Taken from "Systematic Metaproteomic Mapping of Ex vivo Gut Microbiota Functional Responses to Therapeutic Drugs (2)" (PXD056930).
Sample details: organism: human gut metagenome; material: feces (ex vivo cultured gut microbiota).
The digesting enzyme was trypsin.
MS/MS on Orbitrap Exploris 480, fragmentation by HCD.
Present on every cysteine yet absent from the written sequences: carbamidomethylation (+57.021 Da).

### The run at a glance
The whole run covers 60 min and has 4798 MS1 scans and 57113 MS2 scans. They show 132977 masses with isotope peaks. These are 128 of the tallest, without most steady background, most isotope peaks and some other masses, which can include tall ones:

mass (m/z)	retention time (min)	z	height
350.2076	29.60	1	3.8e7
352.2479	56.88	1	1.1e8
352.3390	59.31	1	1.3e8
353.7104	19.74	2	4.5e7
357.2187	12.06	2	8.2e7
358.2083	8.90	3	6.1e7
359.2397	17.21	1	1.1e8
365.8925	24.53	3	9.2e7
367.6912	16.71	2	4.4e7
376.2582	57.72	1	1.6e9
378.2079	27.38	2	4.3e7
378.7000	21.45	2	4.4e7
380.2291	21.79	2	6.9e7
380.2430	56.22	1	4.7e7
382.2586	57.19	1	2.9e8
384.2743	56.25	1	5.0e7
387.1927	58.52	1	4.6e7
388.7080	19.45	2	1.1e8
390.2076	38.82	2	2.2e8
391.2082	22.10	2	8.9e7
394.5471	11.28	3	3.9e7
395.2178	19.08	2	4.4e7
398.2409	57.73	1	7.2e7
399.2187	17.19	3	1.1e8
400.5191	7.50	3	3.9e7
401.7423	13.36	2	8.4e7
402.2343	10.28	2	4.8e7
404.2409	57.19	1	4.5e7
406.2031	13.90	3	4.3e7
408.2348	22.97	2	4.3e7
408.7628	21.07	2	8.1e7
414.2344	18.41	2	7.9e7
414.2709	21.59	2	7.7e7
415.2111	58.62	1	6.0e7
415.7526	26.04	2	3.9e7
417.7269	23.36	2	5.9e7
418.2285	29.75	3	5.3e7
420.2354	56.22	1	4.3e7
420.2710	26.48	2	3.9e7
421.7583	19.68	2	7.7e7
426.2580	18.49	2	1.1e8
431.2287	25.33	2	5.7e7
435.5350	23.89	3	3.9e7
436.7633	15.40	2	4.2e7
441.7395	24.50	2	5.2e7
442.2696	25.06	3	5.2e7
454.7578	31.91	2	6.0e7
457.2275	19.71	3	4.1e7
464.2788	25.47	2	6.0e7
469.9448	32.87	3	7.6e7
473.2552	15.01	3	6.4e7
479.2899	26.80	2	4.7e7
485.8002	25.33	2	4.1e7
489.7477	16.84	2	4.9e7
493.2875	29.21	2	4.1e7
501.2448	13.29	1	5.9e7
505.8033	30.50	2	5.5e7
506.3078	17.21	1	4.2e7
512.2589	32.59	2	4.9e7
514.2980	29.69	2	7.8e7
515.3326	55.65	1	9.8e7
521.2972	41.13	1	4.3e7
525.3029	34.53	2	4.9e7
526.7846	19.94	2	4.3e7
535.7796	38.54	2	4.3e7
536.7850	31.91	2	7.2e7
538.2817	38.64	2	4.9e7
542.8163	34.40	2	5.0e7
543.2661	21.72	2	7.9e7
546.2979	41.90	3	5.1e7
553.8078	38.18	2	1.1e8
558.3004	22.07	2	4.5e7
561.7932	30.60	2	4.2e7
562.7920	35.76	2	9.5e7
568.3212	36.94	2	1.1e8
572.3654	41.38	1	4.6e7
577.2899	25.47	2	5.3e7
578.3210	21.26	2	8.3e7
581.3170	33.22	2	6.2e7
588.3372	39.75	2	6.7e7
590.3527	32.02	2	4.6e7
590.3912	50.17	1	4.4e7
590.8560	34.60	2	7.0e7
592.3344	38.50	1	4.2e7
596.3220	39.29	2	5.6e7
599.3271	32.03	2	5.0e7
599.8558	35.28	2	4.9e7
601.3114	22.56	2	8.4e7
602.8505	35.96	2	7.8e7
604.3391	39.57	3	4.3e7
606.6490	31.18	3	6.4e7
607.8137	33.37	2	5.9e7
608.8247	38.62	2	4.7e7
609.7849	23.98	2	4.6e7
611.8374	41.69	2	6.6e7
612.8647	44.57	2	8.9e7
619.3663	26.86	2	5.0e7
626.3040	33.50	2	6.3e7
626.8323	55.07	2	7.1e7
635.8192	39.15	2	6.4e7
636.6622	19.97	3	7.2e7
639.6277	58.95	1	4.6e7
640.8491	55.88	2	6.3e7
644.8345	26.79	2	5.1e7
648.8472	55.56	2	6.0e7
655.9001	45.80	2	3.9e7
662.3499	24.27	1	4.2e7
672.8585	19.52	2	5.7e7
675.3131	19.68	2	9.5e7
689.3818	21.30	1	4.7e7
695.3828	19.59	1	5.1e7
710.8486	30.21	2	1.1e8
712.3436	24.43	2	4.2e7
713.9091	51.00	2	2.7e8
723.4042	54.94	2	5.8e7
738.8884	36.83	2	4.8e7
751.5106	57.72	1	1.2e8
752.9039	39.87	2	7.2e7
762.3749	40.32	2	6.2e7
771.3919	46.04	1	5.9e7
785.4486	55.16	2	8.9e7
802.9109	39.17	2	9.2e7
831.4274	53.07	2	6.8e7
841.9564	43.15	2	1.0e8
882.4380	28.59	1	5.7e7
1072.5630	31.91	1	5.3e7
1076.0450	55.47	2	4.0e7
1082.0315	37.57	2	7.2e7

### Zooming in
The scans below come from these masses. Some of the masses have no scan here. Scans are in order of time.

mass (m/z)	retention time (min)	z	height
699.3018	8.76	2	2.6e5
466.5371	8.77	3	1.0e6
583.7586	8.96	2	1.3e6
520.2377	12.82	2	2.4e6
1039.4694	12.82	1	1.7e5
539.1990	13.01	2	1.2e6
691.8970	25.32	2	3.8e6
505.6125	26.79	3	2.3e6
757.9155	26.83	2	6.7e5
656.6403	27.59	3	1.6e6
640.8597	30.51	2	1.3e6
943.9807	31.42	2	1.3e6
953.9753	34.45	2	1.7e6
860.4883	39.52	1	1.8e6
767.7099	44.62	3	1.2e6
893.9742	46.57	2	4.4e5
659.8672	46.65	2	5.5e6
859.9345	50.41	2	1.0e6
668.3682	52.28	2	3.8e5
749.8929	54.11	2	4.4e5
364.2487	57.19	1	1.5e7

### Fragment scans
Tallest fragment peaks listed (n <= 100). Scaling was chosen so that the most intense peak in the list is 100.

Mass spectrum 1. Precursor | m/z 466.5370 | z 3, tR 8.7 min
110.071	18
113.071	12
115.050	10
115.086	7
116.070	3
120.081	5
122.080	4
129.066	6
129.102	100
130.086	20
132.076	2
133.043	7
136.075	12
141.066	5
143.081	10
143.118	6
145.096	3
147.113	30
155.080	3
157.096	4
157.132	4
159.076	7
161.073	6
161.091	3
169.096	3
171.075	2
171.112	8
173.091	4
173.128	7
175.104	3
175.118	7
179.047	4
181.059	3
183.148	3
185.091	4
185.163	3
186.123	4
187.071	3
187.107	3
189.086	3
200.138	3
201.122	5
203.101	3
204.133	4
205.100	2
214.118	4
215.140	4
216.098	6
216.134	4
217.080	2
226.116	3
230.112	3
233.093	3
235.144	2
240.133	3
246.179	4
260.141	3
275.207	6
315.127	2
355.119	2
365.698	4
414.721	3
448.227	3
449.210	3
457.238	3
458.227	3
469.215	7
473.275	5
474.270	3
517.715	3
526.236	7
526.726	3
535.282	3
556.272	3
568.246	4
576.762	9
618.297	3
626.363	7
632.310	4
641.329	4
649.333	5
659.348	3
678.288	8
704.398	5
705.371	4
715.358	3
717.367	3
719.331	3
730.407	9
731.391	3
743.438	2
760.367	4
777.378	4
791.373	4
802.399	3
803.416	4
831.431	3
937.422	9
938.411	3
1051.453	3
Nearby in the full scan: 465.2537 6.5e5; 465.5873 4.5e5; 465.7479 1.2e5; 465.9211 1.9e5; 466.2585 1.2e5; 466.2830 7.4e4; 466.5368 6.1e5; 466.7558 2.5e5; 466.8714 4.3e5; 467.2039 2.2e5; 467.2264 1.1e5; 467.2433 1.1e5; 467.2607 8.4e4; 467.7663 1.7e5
Explained peaks: 147.113 = y1, 275.207 = y2, 649.333 = y5, 937.422 = y7, 469.215 = y7 2+, 526.236 = y8 2+, 576.762 = y9 2+, 115.050 = b2, 129.102 = y1-H2O, 130.086 = y1-NH3, 632.310 = y5-NH3, 760.367 = y6-NH3, 568.246 = y9-NH3 2+, 133.043 = C(cam) immonium
Hits:
- GGMTNCQNEMKK: almost certain, 99%

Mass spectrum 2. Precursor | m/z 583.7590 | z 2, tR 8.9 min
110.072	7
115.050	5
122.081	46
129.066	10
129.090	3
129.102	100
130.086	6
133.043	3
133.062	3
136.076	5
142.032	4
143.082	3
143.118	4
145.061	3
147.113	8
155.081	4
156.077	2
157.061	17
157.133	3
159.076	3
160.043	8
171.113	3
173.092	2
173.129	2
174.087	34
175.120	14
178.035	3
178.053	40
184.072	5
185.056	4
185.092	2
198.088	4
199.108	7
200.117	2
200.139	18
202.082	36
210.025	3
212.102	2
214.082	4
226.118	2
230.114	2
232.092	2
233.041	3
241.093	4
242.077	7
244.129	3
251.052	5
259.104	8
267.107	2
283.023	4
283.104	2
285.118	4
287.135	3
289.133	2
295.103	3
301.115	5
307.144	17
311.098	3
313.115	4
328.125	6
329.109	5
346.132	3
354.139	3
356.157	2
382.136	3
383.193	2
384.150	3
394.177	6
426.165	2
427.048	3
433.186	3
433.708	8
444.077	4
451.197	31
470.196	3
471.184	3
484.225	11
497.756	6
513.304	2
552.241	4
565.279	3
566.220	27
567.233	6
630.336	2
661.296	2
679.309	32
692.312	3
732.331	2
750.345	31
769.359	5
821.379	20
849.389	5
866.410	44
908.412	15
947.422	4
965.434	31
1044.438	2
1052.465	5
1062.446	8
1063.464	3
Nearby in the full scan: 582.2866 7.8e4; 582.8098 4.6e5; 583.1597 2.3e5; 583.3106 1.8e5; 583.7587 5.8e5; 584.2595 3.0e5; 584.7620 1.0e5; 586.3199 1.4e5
Explained peaks: 147.113 = y1, 307.144 = y2, 394.177 = y3, 451.197 = y4, 566.220 = y5, 679.309 = y6, 750.345 = y7, 821.379 = y8, 908.412 = y9, 965.434 = y10, 1052.465 = y11, 202.082 = b2, 259.104 = b3, 346.132 = b4, 129.102 = y1-H2O, 130.086 = y1-NH3, 289.133 = y2-H2O, 433.186 = y4-H2O, 661.296 = y6-H2O, 732.331 = y7-H2O, 947.422 = y10-H2O, 184.072 = b2-H2O, 185.056 = b2-NH3, 241.093 = b3-H2O, 242.077 = b3-NH3, 328.125 = b4-H2O, 329.109 = b4-NH3, 470.196 = b6-H2O, 471.184 = b6-NH3, 174.087 = a2, 143.082 = int AA, 145.061 = int SG, 159.076 = int SA, 212.102 = int SAA-H2O, 214.082 = int SGS-H2O, 230.114 = int SAA, 232.092 = int SGS, 287.135 = int GSAA, 133.043 = C(cam) immonium
Hits:
- NSGSAALDGSCK: almost certain, 99%

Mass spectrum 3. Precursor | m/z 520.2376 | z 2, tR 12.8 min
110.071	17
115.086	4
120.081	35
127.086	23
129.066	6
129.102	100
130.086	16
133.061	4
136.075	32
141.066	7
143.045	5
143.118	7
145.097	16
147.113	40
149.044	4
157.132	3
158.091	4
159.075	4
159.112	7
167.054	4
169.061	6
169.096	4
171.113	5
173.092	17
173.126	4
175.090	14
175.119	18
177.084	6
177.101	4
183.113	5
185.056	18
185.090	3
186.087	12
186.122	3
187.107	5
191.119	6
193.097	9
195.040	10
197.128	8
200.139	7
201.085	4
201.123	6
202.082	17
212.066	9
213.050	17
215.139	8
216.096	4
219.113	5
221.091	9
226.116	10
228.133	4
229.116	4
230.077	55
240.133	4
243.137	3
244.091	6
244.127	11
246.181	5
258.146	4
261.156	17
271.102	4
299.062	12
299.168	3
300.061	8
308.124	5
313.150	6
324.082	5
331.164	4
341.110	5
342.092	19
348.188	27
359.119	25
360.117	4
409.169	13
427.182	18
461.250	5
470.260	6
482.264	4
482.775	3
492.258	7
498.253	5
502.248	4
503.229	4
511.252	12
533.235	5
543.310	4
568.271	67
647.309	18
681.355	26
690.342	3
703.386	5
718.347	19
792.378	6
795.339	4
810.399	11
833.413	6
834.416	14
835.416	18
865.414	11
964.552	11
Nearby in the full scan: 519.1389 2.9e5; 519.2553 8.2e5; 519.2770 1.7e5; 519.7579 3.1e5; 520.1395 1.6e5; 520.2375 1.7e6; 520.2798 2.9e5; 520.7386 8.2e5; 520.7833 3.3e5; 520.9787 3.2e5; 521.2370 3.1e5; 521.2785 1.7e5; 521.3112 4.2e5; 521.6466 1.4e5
Explained peaks: 147.113 = y1, 261.156 = y2, 348.188 = y3, 511.252 = y4, 568.271 = y5, 681.355 = y6, 810.399 = y7, 230.077 = b2, 359.119 = b3, 129.102 = y1-H2O, 130.086 = y1-NH3, 244.127 = y2-NH3, 331.164 = y3-NH3, 212.066 = b2-H2O, 213.050 = b2-NH3, 341.110 = b3-H2O, 342.092 = b3-NH3, 202.082 = a2, 308.124 = int GYS, 136.075 = Y immonium
Hits:
- DNEIGYSNK: almost certain, 99%

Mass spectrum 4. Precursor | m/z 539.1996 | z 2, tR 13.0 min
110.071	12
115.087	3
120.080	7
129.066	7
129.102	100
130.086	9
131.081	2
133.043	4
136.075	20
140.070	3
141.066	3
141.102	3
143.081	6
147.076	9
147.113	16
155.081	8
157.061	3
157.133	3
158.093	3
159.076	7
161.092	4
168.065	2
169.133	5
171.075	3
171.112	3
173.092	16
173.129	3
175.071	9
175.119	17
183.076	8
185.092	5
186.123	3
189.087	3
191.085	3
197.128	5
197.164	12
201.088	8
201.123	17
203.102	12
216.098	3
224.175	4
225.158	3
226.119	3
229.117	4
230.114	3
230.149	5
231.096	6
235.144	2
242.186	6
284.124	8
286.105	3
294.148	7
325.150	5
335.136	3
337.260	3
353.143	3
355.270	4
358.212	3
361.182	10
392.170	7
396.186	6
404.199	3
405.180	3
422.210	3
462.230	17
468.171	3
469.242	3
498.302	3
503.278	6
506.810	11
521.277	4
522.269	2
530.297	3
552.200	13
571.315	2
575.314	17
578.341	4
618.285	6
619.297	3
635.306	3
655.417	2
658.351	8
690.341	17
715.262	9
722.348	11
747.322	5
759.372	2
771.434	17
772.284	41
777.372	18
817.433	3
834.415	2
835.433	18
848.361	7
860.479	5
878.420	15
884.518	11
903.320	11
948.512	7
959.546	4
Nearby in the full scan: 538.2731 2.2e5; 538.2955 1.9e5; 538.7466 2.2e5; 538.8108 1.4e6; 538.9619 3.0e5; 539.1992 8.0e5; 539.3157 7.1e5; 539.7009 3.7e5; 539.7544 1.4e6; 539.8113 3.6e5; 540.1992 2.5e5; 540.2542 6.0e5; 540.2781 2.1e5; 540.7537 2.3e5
Explained peaks: 175.119 = y1, 392.170 = y3, 552.200 = y4, 715.262 = y5, 772.284 = y6, 903.320 = y7, 175.071 = b2, 158.093 = y1-NH3, 157.061 = b2-H2O, 147.076 = a2, 133.043 = C(cam) immonium, 136.075 = Y immonium
Hits:
- SSMGYCGCR: almost certain, 99%

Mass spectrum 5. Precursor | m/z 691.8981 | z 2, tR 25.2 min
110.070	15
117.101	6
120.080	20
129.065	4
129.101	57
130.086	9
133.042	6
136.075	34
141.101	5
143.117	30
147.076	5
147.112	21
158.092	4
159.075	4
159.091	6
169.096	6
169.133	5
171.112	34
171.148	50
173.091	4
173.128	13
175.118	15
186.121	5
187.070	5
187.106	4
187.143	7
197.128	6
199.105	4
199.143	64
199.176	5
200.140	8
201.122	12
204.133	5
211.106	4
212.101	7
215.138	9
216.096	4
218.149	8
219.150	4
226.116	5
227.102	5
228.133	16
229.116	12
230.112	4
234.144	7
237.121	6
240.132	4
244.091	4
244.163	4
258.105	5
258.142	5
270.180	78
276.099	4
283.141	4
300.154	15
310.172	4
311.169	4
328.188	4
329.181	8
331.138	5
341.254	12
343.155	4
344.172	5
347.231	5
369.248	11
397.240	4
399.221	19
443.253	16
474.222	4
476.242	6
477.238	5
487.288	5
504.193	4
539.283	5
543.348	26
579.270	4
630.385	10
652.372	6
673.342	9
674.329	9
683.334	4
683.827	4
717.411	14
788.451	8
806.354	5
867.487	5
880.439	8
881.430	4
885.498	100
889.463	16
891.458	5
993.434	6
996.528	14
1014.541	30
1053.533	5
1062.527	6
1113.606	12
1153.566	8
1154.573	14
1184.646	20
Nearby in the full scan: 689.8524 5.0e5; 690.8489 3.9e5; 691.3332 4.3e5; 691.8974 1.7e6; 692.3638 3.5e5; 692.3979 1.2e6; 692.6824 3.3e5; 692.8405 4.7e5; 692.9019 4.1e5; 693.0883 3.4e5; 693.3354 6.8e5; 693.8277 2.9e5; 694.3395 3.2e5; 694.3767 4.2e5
Explained peaks: 147.112 = y1, 234.144 = y2, 347.231 = y3, 543.348 = y5, 630.385 = y6, 717.411 = y7, 788.451 = y8, 885.498 = y9, 443.253 = y9 2+, 1014.541 = y10, 1113.606 = y11, 1184.646 = y12, 199.143 = b2, 270.180 = b3, 369.248 = b4, 129.101 = y1-H2O, 130.086 = y1-NH3, 867.487 = y9-H2O, 996.528 = y10-H2O, 171.148 = a2, 341.254 = a4, 141.101 = int PA-CO, 143.117 = int VA-CO, 159.075 = int AS, 169.096 = int PA, 169.133 = int PV-CO, 171.112 = int VA, 173.128 = int LS-CO, 197.128 = int PV, 199.105 = int EP-CO, 201.122 = int LS, 211.106 = int VE-H2O, 227.102 = int EP, 229.116 = int VE, 300.154 = int AVE, 397.240 = int SPVL, 399.221 = int VAVE, 539.283 = int PASSPV
Hits:
- VVAVEPASSPVLSK: almost certain, 99%

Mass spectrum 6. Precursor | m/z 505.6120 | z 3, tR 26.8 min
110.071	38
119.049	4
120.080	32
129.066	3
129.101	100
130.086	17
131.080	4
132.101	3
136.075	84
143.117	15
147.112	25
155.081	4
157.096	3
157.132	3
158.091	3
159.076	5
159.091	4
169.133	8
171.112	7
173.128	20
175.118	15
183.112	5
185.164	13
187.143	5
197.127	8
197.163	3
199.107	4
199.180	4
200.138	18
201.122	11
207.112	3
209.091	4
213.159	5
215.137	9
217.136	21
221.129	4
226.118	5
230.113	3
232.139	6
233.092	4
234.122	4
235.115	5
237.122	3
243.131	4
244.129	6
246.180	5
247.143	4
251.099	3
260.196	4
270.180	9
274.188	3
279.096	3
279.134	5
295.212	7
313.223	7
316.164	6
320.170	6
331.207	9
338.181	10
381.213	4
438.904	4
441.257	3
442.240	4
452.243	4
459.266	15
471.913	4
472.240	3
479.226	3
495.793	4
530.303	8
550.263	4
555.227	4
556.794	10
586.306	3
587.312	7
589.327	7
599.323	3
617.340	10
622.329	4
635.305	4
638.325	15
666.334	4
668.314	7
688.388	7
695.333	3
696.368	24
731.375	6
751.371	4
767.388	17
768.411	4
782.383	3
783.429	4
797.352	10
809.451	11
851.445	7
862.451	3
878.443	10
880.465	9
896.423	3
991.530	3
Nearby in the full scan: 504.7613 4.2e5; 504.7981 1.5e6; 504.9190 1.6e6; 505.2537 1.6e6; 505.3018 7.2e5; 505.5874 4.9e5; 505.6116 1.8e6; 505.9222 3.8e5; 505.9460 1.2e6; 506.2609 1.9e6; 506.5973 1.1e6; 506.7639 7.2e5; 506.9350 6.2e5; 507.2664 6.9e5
Explained peaks: 147.112 = y1, 246.180 = y2, 617.340 = y5, 688.388 = y6, 851.445 = y7, 589.327 = y10 2+, 438.904 = y11 3+, 201.122 = b2, 338.181 = b3, 129.101 = y1-H2O, 130.086 = y1-NH3, 183.112 = b2-H2O, 320.170 = b3-H2O, 880.465 = b8-H2O, 173.128 = a2, 110.071 = H immonium, 136.075 = Y immonium
Hits:
- SLHPTKYAEELVK: almost certain, 99%

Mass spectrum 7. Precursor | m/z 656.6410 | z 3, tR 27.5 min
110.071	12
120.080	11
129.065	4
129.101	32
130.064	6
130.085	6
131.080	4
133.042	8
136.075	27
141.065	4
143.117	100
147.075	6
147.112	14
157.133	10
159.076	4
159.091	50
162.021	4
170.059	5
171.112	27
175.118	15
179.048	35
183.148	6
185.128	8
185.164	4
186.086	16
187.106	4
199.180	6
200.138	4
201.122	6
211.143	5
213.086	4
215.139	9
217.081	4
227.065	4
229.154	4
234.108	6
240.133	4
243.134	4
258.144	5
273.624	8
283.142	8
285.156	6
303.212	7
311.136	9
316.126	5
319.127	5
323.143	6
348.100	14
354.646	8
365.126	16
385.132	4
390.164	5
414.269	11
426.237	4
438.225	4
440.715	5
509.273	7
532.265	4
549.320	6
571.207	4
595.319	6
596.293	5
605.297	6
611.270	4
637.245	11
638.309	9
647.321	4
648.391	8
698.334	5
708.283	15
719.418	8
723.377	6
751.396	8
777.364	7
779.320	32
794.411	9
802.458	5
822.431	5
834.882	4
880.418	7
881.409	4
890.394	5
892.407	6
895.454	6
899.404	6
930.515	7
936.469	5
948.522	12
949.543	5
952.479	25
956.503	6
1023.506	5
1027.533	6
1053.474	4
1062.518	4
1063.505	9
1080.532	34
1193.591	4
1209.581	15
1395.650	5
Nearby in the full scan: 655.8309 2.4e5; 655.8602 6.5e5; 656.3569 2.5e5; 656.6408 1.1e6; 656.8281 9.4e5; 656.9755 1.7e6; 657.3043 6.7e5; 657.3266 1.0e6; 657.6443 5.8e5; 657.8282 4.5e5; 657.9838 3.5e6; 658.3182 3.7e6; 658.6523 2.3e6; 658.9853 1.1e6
Explained peaks: 175.118 = y1, 303.212 = y2, 595.319 = y4, 723.377 = y5, 794.411 = y6, 895.454 = y7, 952.479 = y8, 1080.532 = y9, 1209.581 = y10, 605.297 = y10 2+, 1395.650 = y11, 698.334 = y11 2+, 777.364 = y13 2+, 834.882 = y14 2+, 899.404 = y15 2+, 171.112 = b2, 1062.518 = y9-H2O, 1063.505 = y9-NH3, 532.265 = y9-NH3 2+, 596.293 = y10-H2O 2+, 890.394 = y15-H2O 2+, 143.117 = a2, 136.075 = Y immonium, 159.091 = W immonium
Hits:
- GIEDGTWEQGTAQYEKR: almost certain, 99%

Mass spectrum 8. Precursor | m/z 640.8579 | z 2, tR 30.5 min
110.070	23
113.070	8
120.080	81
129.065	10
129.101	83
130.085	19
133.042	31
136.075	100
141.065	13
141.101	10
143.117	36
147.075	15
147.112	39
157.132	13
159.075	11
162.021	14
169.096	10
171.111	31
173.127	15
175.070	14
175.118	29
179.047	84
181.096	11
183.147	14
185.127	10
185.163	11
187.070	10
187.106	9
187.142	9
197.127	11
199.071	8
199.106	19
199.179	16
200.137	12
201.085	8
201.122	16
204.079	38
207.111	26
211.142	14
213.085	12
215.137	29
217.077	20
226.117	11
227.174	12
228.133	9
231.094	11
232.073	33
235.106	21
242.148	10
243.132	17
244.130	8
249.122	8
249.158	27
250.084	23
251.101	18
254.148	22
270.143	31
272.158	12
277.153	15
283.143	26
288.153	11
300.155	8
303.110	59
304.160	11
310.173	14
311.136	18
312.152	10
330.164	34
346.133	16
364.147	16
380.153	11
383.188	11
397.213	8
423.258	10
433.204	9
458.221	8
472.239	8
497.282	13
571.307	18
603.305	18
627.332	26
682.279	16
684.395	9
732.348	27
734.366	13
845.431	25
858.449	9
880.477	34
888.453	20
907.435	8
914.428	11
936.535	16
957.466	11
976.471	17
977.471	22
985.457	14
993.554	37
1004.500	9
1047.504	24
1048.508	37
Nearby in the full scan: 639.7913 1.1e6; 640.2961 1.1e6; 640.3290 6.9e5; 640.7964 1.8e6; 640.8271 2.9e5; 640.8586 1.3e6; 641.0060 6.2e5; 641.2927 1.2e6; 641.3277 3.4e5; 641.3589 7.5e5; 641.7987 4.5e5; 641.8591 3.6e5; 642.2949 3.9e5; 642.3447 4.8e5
Explained peaks: 147.112 = y1, 310.173 = y2, 423.258 = y3, 880.477 = y7, 993.554 = y8, 497.282 = y8 2+, 175.070 = b2, 288.153 = b3, 858.449 = b8, 129.101 = y1-H2O, 130.085 = y1-NH3, 270.143 = b3-H2O, 147.075 = a2, 136.075 = Y immonium
Hits:
- SSILDDKVLYK: more likely than not, 80%

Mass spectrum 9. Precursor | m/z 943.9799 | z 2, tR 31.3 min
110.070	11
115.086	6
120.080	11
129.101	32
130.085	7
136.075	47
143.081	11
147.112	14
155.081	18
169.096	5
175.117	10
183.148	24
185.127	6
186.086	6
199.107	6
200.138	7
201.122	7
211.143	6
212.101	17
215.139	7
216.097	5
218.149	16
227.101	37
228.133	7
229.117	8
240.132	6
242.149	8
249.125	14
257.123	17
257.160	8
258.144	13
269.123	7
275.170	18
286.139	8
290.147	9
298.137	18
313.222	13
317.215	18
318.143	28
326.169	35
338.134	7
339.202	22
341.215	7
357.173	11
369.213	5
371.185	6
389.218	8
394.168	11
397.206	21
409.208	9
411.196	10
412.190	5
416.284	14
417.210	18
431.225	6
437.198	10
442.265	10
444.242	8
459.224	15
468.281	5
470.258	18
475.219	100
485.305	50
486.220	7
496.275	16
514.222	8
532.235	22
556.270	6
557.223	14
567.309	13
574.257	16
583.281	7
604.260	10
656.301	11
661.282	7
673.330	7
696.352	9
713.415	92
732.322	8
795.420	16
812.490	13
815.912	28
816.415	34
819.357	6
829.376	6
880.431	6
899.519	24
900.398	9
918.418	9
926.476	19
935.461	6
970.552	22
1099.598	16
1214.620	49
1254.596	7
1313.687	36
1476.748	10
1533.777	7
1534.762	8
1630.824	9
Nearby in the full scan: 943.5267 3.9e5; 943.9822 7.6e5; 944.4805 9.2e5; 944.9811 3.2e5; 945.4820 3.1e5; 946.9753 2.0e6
Explained peaks: 147.112 = y1, 218.149 = y2, 317.215 = y3, 416.284 = y4, 713.415 = y7, 812.490 = y8, 899.519 = y9, 970.552 = y10, 1099.598 = y11, 1214.620 = y12, 1313.687 = y13, 1476.748 = y14, 1533.777 = y15, 1630.824 = y16, 815.912 = y16 2+, 143.081 = b2, 257.123 = b3, 411.196 = b5, 574.257 = b6, 673.330 = b7, 129.101 = y1-H2O, 130.085 = y1-NH3, 200.138 = y2-H2O, 201.122 = y2-NH3, 394.168 = b5-NH3, 656.301 = b7-NH3, 115.086 = a2, 935.461 = precursor-NH3 2+, 240.132 = int ASV-H2O, 258.144 = int ASV, 269.123 = int NPG, 298.137 = int PAE, 318.143 = int PGY, 397.206 = int VPAE, 417.210 = int PGYV, 496.275 = int PAEVV, 532.235 = int PGYVD, 567.309 = int PAEVVA, 661.282 = int PGYVDE, 136.075 = Y immonium, 816.415 = y16 2+ isotope
Hits:
- AANPGYVDEASVPAEVVAK: almost certain, 99%

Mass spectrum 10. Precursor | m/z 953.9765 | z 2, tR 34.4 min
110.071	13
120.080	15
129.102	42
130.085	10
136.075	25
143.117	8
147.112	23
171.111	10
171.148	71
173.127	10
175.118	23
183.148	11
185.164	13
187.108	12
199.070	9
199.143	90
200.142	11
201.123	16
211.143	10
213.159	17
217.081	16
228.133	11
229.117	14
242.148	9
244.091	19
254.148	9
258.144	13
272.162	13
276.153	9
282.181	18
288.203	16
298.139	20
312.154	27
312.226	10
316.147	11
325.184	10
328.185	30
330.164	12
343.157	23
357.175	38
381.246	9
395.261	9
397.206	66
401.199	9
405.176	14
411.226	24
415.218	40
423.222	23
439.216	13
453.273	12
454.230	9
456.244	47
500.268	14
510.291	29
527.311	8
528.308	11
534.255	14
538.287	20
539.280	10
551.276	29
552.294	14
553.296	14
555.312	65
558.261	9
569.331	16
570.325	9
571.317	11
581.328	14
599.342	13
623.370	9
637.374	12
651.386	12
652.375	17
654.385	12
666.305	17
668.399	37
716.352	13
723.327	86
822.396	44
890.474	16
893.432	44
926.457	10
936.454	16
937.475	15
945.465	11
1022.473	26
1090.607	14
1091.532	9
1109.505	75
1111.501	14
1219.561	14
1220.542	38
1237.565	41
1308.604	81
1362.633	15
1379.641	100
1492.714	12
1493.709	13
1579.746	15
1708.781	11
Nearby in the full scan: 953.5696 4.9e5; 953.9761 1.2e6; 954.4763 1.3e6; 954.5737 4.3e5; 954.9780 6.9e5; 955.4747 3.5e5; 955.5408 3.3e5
Explained peaks: 147.112 = y1, 276.153 = y2, 423.222 = y3, 551.276 = y4, 666.305 = y5, 723.327 = y6, 822.396 = y7, 893.432 = y8, 1022.473 = y9, 1109.505 = y10, 1237.565 = y11, 1308.604 = y12, 1379.641 = y13, 1492.714 = y14, 1579.746 = y15, 1708.781 = y16, 199.143 = b2, 328.185 = b3, 415.218 = b4, 528.308 = b5, 599.342 = b6, 129.102 = y1-H2O, 130.085 = y1-NH3, 258.144 = y2-H2O, 534.255 = y4-NH3, 1219.561 = y11-H2O, 1220.542 = y11-NH3, 397.206 = b4-H2O, 510.291 = b5-H2O, 581.328 = b6-H2O, 171.148 = a2, 945.465 = precursor-NH3 2+, 143.117 = int AV-CO, 171.111 = int AV, 173.127 = int SI-CO, 199.070 = int ES-H2O, 201.123 = int SI, 217.081 = int ES, 228.133 = int AVG, 229.117 = int VE, 244.091 = int DQ, 298.139 = int VES-H2O, 312.154 = int ESI-H2O, 316.147 = int VES, 330.164 = int ESI, 343.157 = int AVGD, 357.175 = int EAVG, 401.199 = int ESIA, 405.176 = int QFE, 120.080 = F immonium, 1493.709 = y14 isotope
Hits:
- VVESIAAQSEAVGDQFEK: almost certain, 99%

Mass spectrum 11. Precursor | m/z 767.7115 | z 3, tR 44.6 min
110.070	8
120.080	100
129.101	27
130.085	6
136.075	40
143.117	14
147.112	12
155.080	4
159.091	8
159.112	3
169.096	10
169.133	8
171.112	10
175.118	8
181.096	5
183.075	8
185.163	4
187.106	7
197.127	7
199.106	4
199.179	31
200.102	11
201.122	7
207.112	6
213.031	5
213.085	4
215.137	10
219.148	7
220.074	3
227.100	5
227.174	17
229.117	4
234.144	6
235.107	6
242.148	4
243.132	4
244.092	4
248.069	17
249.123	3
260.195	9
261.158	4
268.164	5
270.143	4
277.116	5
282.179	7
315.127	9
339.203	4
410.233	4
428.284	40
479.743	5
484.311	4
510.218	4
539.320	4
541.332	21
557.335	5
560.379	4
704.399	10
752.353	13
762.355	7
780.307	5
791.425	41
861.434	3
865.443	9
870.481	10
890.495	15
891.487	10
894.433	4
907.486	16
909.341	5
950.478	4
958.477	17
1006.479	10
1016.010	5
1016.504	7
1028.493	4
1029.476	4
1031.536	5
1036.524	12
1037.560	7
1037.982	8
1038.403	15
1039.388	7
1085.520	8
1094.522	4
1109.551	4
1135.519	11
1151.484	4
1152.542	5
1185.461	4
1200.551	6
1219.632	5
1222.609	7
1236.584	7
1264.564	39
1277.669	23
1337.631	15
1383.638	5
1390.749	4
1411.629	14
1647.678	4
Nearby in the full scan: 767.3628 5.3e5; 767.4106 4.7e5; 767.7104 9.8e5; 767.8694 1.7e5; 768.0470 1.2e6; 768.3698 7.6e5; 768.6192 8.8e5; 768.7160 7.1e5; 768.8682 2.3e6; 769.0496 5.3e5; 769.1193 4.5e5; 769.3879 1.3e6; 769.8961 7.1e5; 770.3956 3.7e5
Explained peaks: 147.112 = y1, 260.195 = y2, 428.284 = y4, 704.399 = y6, 791.425 = y7, 890.495 = y8, 1037.560 = y9, 1037.982 = y17 2+, 1094.522 = y18 2+, 227.174 = b2, 1006.479 = b8, 1135.519 = b9, 1264.564 = b10, 1411.629 = b11, 129.101 = y1-H2O, 130.085 = y1-NH3, 539.320 = y5-H2O, 1085.520 = y18-H2O 2+, 199.179 = a2, 1383.638 = a11, 159.112 = int VS-CO, 169.096 = int PA, 187.106 = int VS, 199.106 = int EP-CO, 207.112 = int SF-CO, 227.100 = int EP, 235.107 = int SF, 249.123 = int EF-CO, 277.116 = int EF, 282.179 = int PAL, 120.080 = F immonium, 136.075 = Y immonium
Hits:
- ILYDRTEDEEFVSFEPALK: almost certain, 99%

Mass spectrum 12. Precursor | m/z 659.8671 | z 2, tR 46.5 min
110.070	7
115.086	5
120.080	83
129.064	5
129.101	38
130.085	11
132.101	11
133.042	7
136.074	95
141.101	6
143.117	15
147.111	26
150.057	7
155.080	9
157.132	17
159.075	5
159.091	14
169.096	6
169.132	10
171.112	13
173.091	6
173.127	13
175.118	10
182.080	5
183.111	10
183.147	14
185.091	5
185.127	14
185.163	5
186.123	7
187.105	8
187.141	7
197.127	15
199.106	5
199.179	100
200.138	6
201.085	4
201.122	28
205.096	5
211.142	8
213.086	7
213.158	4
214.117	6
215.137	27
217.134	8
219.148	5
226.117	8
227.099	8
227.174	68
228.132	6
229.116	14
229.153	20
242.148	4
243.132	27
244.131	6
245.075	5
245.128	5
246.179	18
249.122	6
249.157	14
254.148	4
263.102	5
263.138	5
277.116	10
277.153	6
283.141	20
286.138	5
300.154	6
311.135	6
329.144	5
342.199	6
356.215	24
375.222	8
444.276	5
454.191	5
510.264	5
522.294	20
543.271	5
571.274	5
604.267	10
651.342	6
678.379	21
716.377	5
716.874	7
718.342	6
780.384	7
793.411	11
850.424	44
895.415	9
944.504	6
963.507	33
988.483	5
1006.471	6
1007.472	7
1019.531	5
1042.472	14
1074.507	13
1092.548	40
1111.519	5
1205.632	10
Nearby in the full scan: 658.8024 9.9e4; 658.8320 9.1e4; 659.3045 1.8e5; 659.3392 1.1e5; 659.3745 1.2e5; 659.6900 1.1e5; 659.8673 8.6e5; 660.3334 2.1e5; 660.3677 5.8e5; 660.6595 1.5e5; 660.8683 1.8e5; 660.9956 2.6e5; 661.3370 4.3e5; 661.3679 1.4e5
Explained peaks: 147.111 = y1, 246.179 = y2, 375.222 = y3, 522.294 = y4, 678.379 = y6, 793.411 = y7, 850.424 = y8, 963.507 = y9, 1092.548 = y10, 1205.632 = y11, 227.174 = b2, 356.215 = b3, 944.504 = b9, 129.101 = y1-H2O, 130.085 = y1-NH3, 229.153 = y2-NH3, 199.179 = a2, 651.342 = precursor-NH3 2+, 143.117 = int LG-CO, 171.112 = int LG, 201.122 = int EV-CO, 215.137 = int LE-CO, 229.116 = int EV, 243.132 = int LE, 249.122 = int FE-CO, 277.116 = int FE, 286.138 = int LGD, 300.154 = int ELG, 329.144 = int GDGV, 120.080 = F immonium
Hits:
- ILELGDGVFEVK: almost certain, 99%

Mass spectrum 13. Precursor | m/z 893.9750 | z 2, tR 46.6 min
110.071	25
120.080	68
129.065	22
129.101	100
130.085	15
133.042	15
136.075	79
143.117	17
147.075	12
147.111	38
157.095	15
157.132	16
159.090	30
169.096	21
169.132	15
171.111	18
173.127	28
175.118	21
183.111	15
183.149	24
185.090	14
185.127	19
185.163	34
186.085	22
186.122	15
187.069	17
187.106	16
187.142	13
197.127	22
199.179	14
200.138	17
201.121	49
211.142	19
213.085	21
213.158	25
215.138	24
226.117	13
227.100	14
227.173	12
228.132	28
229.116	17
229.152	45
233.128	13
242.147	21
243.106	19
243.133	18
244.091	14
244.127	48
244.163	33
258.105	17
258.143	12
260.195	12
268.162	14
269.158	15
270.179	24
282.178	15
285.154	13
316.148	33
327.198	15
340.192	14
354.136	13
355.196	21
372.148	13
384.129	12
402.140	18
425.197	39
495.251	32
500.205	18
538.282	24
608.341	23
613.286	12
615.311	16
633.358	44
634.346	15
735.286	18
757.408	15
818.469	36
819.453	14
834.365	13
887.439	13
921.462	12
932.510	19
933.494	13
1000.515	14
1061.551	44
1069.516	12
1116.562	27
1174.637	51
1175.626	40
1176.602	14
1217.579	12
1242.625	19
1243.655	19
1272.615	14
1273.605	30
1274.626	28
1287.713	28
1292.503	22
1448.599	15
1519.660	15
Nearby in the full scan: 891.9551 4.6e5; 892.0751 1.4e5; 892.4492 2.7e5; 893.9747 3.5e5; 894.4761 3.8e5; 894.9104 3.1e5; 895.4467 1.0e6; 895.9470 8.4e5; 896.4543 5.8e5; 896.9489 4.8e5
Explained peaks: 147.111 = y1, 495.251 = y4, 818.469 = y7, 932.510 = y8, 1061.551 = y9, 1174.637 = y10, 1287.713 = y11, 129.065 = b2, 258.105 = b3, 372.148 = b5, 500.205 = b6, 613.286 = b7, 129.101 = y1-H2O, 130.085 = y1-NH3, 354.136 = b5-H2O, 120.080 = F immonium
Hits:
- GAEGGQIIENPILSNFK: almost certain, 99%

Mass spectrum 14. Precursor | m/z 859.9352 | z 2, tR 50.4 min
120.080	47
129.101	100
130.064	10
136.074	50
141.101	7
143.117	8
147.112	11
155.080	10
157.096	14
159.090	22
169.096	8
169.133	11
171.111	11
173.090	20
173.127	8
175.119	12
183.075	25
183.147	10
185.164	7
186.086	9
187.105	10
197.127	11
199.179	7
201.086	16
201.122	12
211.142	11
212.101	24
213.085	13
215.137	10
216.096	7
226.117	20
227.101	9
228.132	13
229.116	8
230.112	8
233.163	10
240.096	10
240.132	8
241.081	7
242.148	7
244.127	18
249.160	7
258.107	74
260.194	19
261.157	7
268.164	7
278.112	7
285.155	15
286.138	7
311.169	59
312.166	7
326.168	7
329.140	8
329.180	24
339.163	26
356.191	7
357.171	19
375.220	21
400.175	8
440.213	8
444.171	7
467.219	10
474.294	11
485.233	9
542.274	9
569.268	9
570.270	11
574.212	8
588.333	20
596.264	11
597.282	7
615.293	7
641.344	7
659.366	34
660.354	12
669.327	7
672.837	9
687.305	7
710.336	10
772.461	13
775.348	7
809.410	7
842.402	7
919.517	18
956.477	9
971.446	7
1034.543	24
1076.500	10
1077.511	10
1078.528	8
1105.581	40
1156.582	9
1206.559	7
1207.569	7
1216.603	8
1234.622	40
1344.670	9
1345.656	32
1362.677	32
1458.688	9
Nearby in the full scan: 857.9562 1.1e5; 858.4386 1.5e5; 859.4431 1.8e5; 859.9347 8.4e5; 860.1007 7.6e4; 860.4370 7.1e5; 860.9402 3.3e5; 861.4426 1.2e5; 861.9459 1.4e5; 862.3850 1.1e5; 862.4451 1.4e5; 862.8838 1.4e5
Explained peaks: 260.194 = y2, 375.220 = y3, 474.294 = y4, 588.333 = y5, 659.366 = y6, 772.461 = y7, 919.517 = y8, 1034.543 = y9, 1105.581 = y10, 1234.622 = y11, 1362.677 = y12, 201.086 = b2, 258.107 = b3, 357.171 = b4, 485.233 = b5, 1216.603 = y11-H2O, 1344.670 = y12-H2O, 1345.656 = y12-NH3, 672.837 = y12-H2O 2+, 183.075 = b2-H2O, 240.096 = b3-H2O, 339.163 = b4-H2O, 467.219 = b5-H2O, 596.264 = b6-H2O, 173.090 = a2, 230.112 = a3, 329.180 = a4, 129.101 = int GV-CO, 157.096 = int GV, 186.086 = int AN, 228.132 = int VQ, 233.163 = int FL-CO, 244.127 = int DK, 261.157 = int FL, 285.155 = int GVQ, 356.191 = int AGVQ, 444.171 = int QEAD, 120.080 = F immonium
Hits:
- EAGVQEADFLANVDKL: almost certain, 99%

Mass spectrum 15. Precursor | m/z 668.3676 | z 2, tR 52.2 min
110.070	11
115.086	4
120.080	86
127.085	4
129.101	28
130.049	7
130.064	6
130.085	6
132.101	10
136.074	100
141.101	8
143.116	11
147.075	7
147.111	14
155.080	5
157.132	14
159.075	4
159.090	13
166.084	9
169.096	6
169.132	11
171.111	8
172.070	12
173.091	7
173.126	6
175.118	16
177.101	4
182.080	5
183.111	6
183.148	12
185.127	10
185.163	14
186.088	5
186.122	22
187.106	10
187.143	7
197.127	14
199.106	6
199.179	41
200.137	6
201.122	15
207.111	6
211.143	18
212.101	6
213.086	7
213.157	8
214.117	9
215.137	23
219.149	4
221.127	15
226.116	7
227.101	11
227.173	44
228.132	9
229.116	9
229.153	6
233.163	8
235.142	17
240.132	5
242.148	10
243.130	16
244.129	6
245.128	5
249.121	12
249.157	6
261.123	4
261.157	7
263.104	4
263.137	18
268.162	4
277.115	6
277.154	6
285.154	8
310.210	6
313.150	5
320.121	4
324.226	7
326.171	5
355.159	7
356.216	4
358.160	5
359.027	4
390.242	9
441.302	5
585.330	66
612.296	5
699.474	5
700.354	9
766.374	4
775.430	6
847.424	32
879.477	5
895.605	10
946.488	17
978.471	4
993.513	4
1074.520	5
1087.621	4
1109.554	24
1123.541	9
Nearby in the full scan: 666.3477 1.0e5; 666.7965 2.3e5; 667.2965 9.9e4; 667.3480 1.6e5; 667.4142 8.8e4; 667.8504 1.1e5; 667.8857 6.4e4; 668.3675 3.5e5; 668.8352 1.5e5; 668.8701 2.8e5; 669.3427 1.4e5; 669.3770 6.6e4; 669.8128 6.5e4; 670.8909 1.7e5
Explained peaks: 175.118 = y1, 585.330 = y5, 700.354 = y6, 847.424 = y7, 946.488 = y8, 1109.554 = y9, 227.173 = b2, 199.179 = a2, 326.171 = int DPL, 120.080 = F immonium, 136.074 = Y immonium
Hits:
- LLYVFDPLAER: highly likely, 90%

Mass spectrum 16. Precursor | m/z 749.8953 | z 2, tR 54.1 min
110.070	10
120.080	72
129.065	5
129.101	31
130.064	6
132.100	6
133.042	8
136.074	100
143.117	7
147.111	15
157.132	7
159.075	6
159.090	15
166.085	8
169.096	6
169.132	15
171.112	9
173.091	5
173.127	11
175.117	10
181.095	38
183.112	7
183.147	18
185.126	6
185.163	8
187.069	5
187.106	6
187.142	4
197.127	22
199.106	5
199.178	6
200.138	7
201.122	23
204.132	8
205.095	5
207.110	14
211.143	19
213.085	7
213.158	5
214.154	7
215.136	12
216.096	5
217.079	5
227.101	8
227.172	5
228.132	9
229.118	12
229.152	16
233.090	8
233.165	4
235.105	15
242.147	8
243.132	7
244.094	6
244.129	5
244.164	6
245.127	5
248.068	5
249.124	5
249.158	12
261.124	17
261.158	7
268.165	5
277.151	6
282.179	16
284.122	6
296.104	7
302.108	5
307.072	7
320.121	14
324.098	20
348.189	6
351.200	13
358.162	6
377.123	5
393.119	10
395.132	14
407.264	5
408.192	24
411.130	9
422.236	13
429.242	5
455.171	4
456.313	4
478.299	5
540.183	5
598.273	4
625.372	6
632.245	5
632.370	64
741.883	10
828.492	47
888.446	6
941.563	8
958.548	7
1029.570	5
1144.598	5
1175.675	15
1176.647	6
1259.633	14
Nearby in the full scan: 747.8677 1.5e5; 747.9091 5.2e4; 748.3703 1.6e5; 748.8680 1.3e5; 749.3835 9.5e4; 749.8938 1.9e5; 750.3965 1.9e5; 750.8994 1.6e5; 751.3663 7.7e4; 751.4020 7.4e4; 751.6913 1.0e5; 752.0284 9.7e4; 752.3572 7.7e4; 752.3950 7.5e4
Explained peaks: 147.111 = y1, 204.132 = y2, 351.200 = y3, 422.236 = y4, 632.370 = y6, 828.492 = y8, 941.563 = y9, 1175.675 = y11, 324.098 = b2, 411.130 = b3, 129.101 = y1-H2O, 187.106 = y2-NH3, 393.119 = b3-H2O, 540.183 = b4-H2O, 296.104 = a2, 282.179 = int PIA, 348.189 = int SFL, 377.123 = int CSF-H2O, 395.132 = int CSF, 407.264 = int LPVP, 478.299 = int PVPIA, 120.080 = F immonium, 133.042 = C(cam) immonium, 136.074 = Y immonium
Hits:
- YCSFLPVPIAFGK: almost certain, 99%

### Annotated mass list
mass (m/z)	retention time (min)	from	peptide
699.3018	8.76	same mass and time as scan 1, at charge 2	GGMTNCQNEMKK
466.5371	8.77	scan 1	GGMTNCQNEMKK
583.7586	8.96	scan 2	NSGSAALDGSCK
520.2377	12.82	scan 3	DNEIGYSNK
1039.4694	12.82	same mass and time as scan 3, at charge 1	DNEIGYSNK
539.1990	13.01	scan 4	SSMGYCGCR
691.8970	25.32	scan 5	VVAVEPASSPVLSK
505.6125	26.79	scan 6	SLHPTKYAEELVK
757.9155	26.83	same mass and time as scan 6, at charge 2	SLHPTKYAEELVK
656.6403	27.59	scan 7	GIEDGTWEQGTAQYEKR
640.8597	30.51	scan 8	SSILDDKVLYK (uncertain)
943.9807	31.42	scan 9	AANPGYVDEASVPAEVVAK
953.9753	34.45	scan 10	VVESIAAQSEAVGDQFEK
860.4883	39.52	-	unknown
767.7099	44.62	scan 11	ILYDRTEDEEFVSFEPALK
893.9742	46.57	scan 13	GAEGGQIIENPILSNFK
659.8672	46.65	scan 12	ILELGDGVFEVK
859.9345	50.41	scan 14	EAGVQEADFLANVDKL
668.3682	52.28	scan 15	LLYVFDPLAER
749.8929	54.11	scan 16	YCSFLPVPIAFGK
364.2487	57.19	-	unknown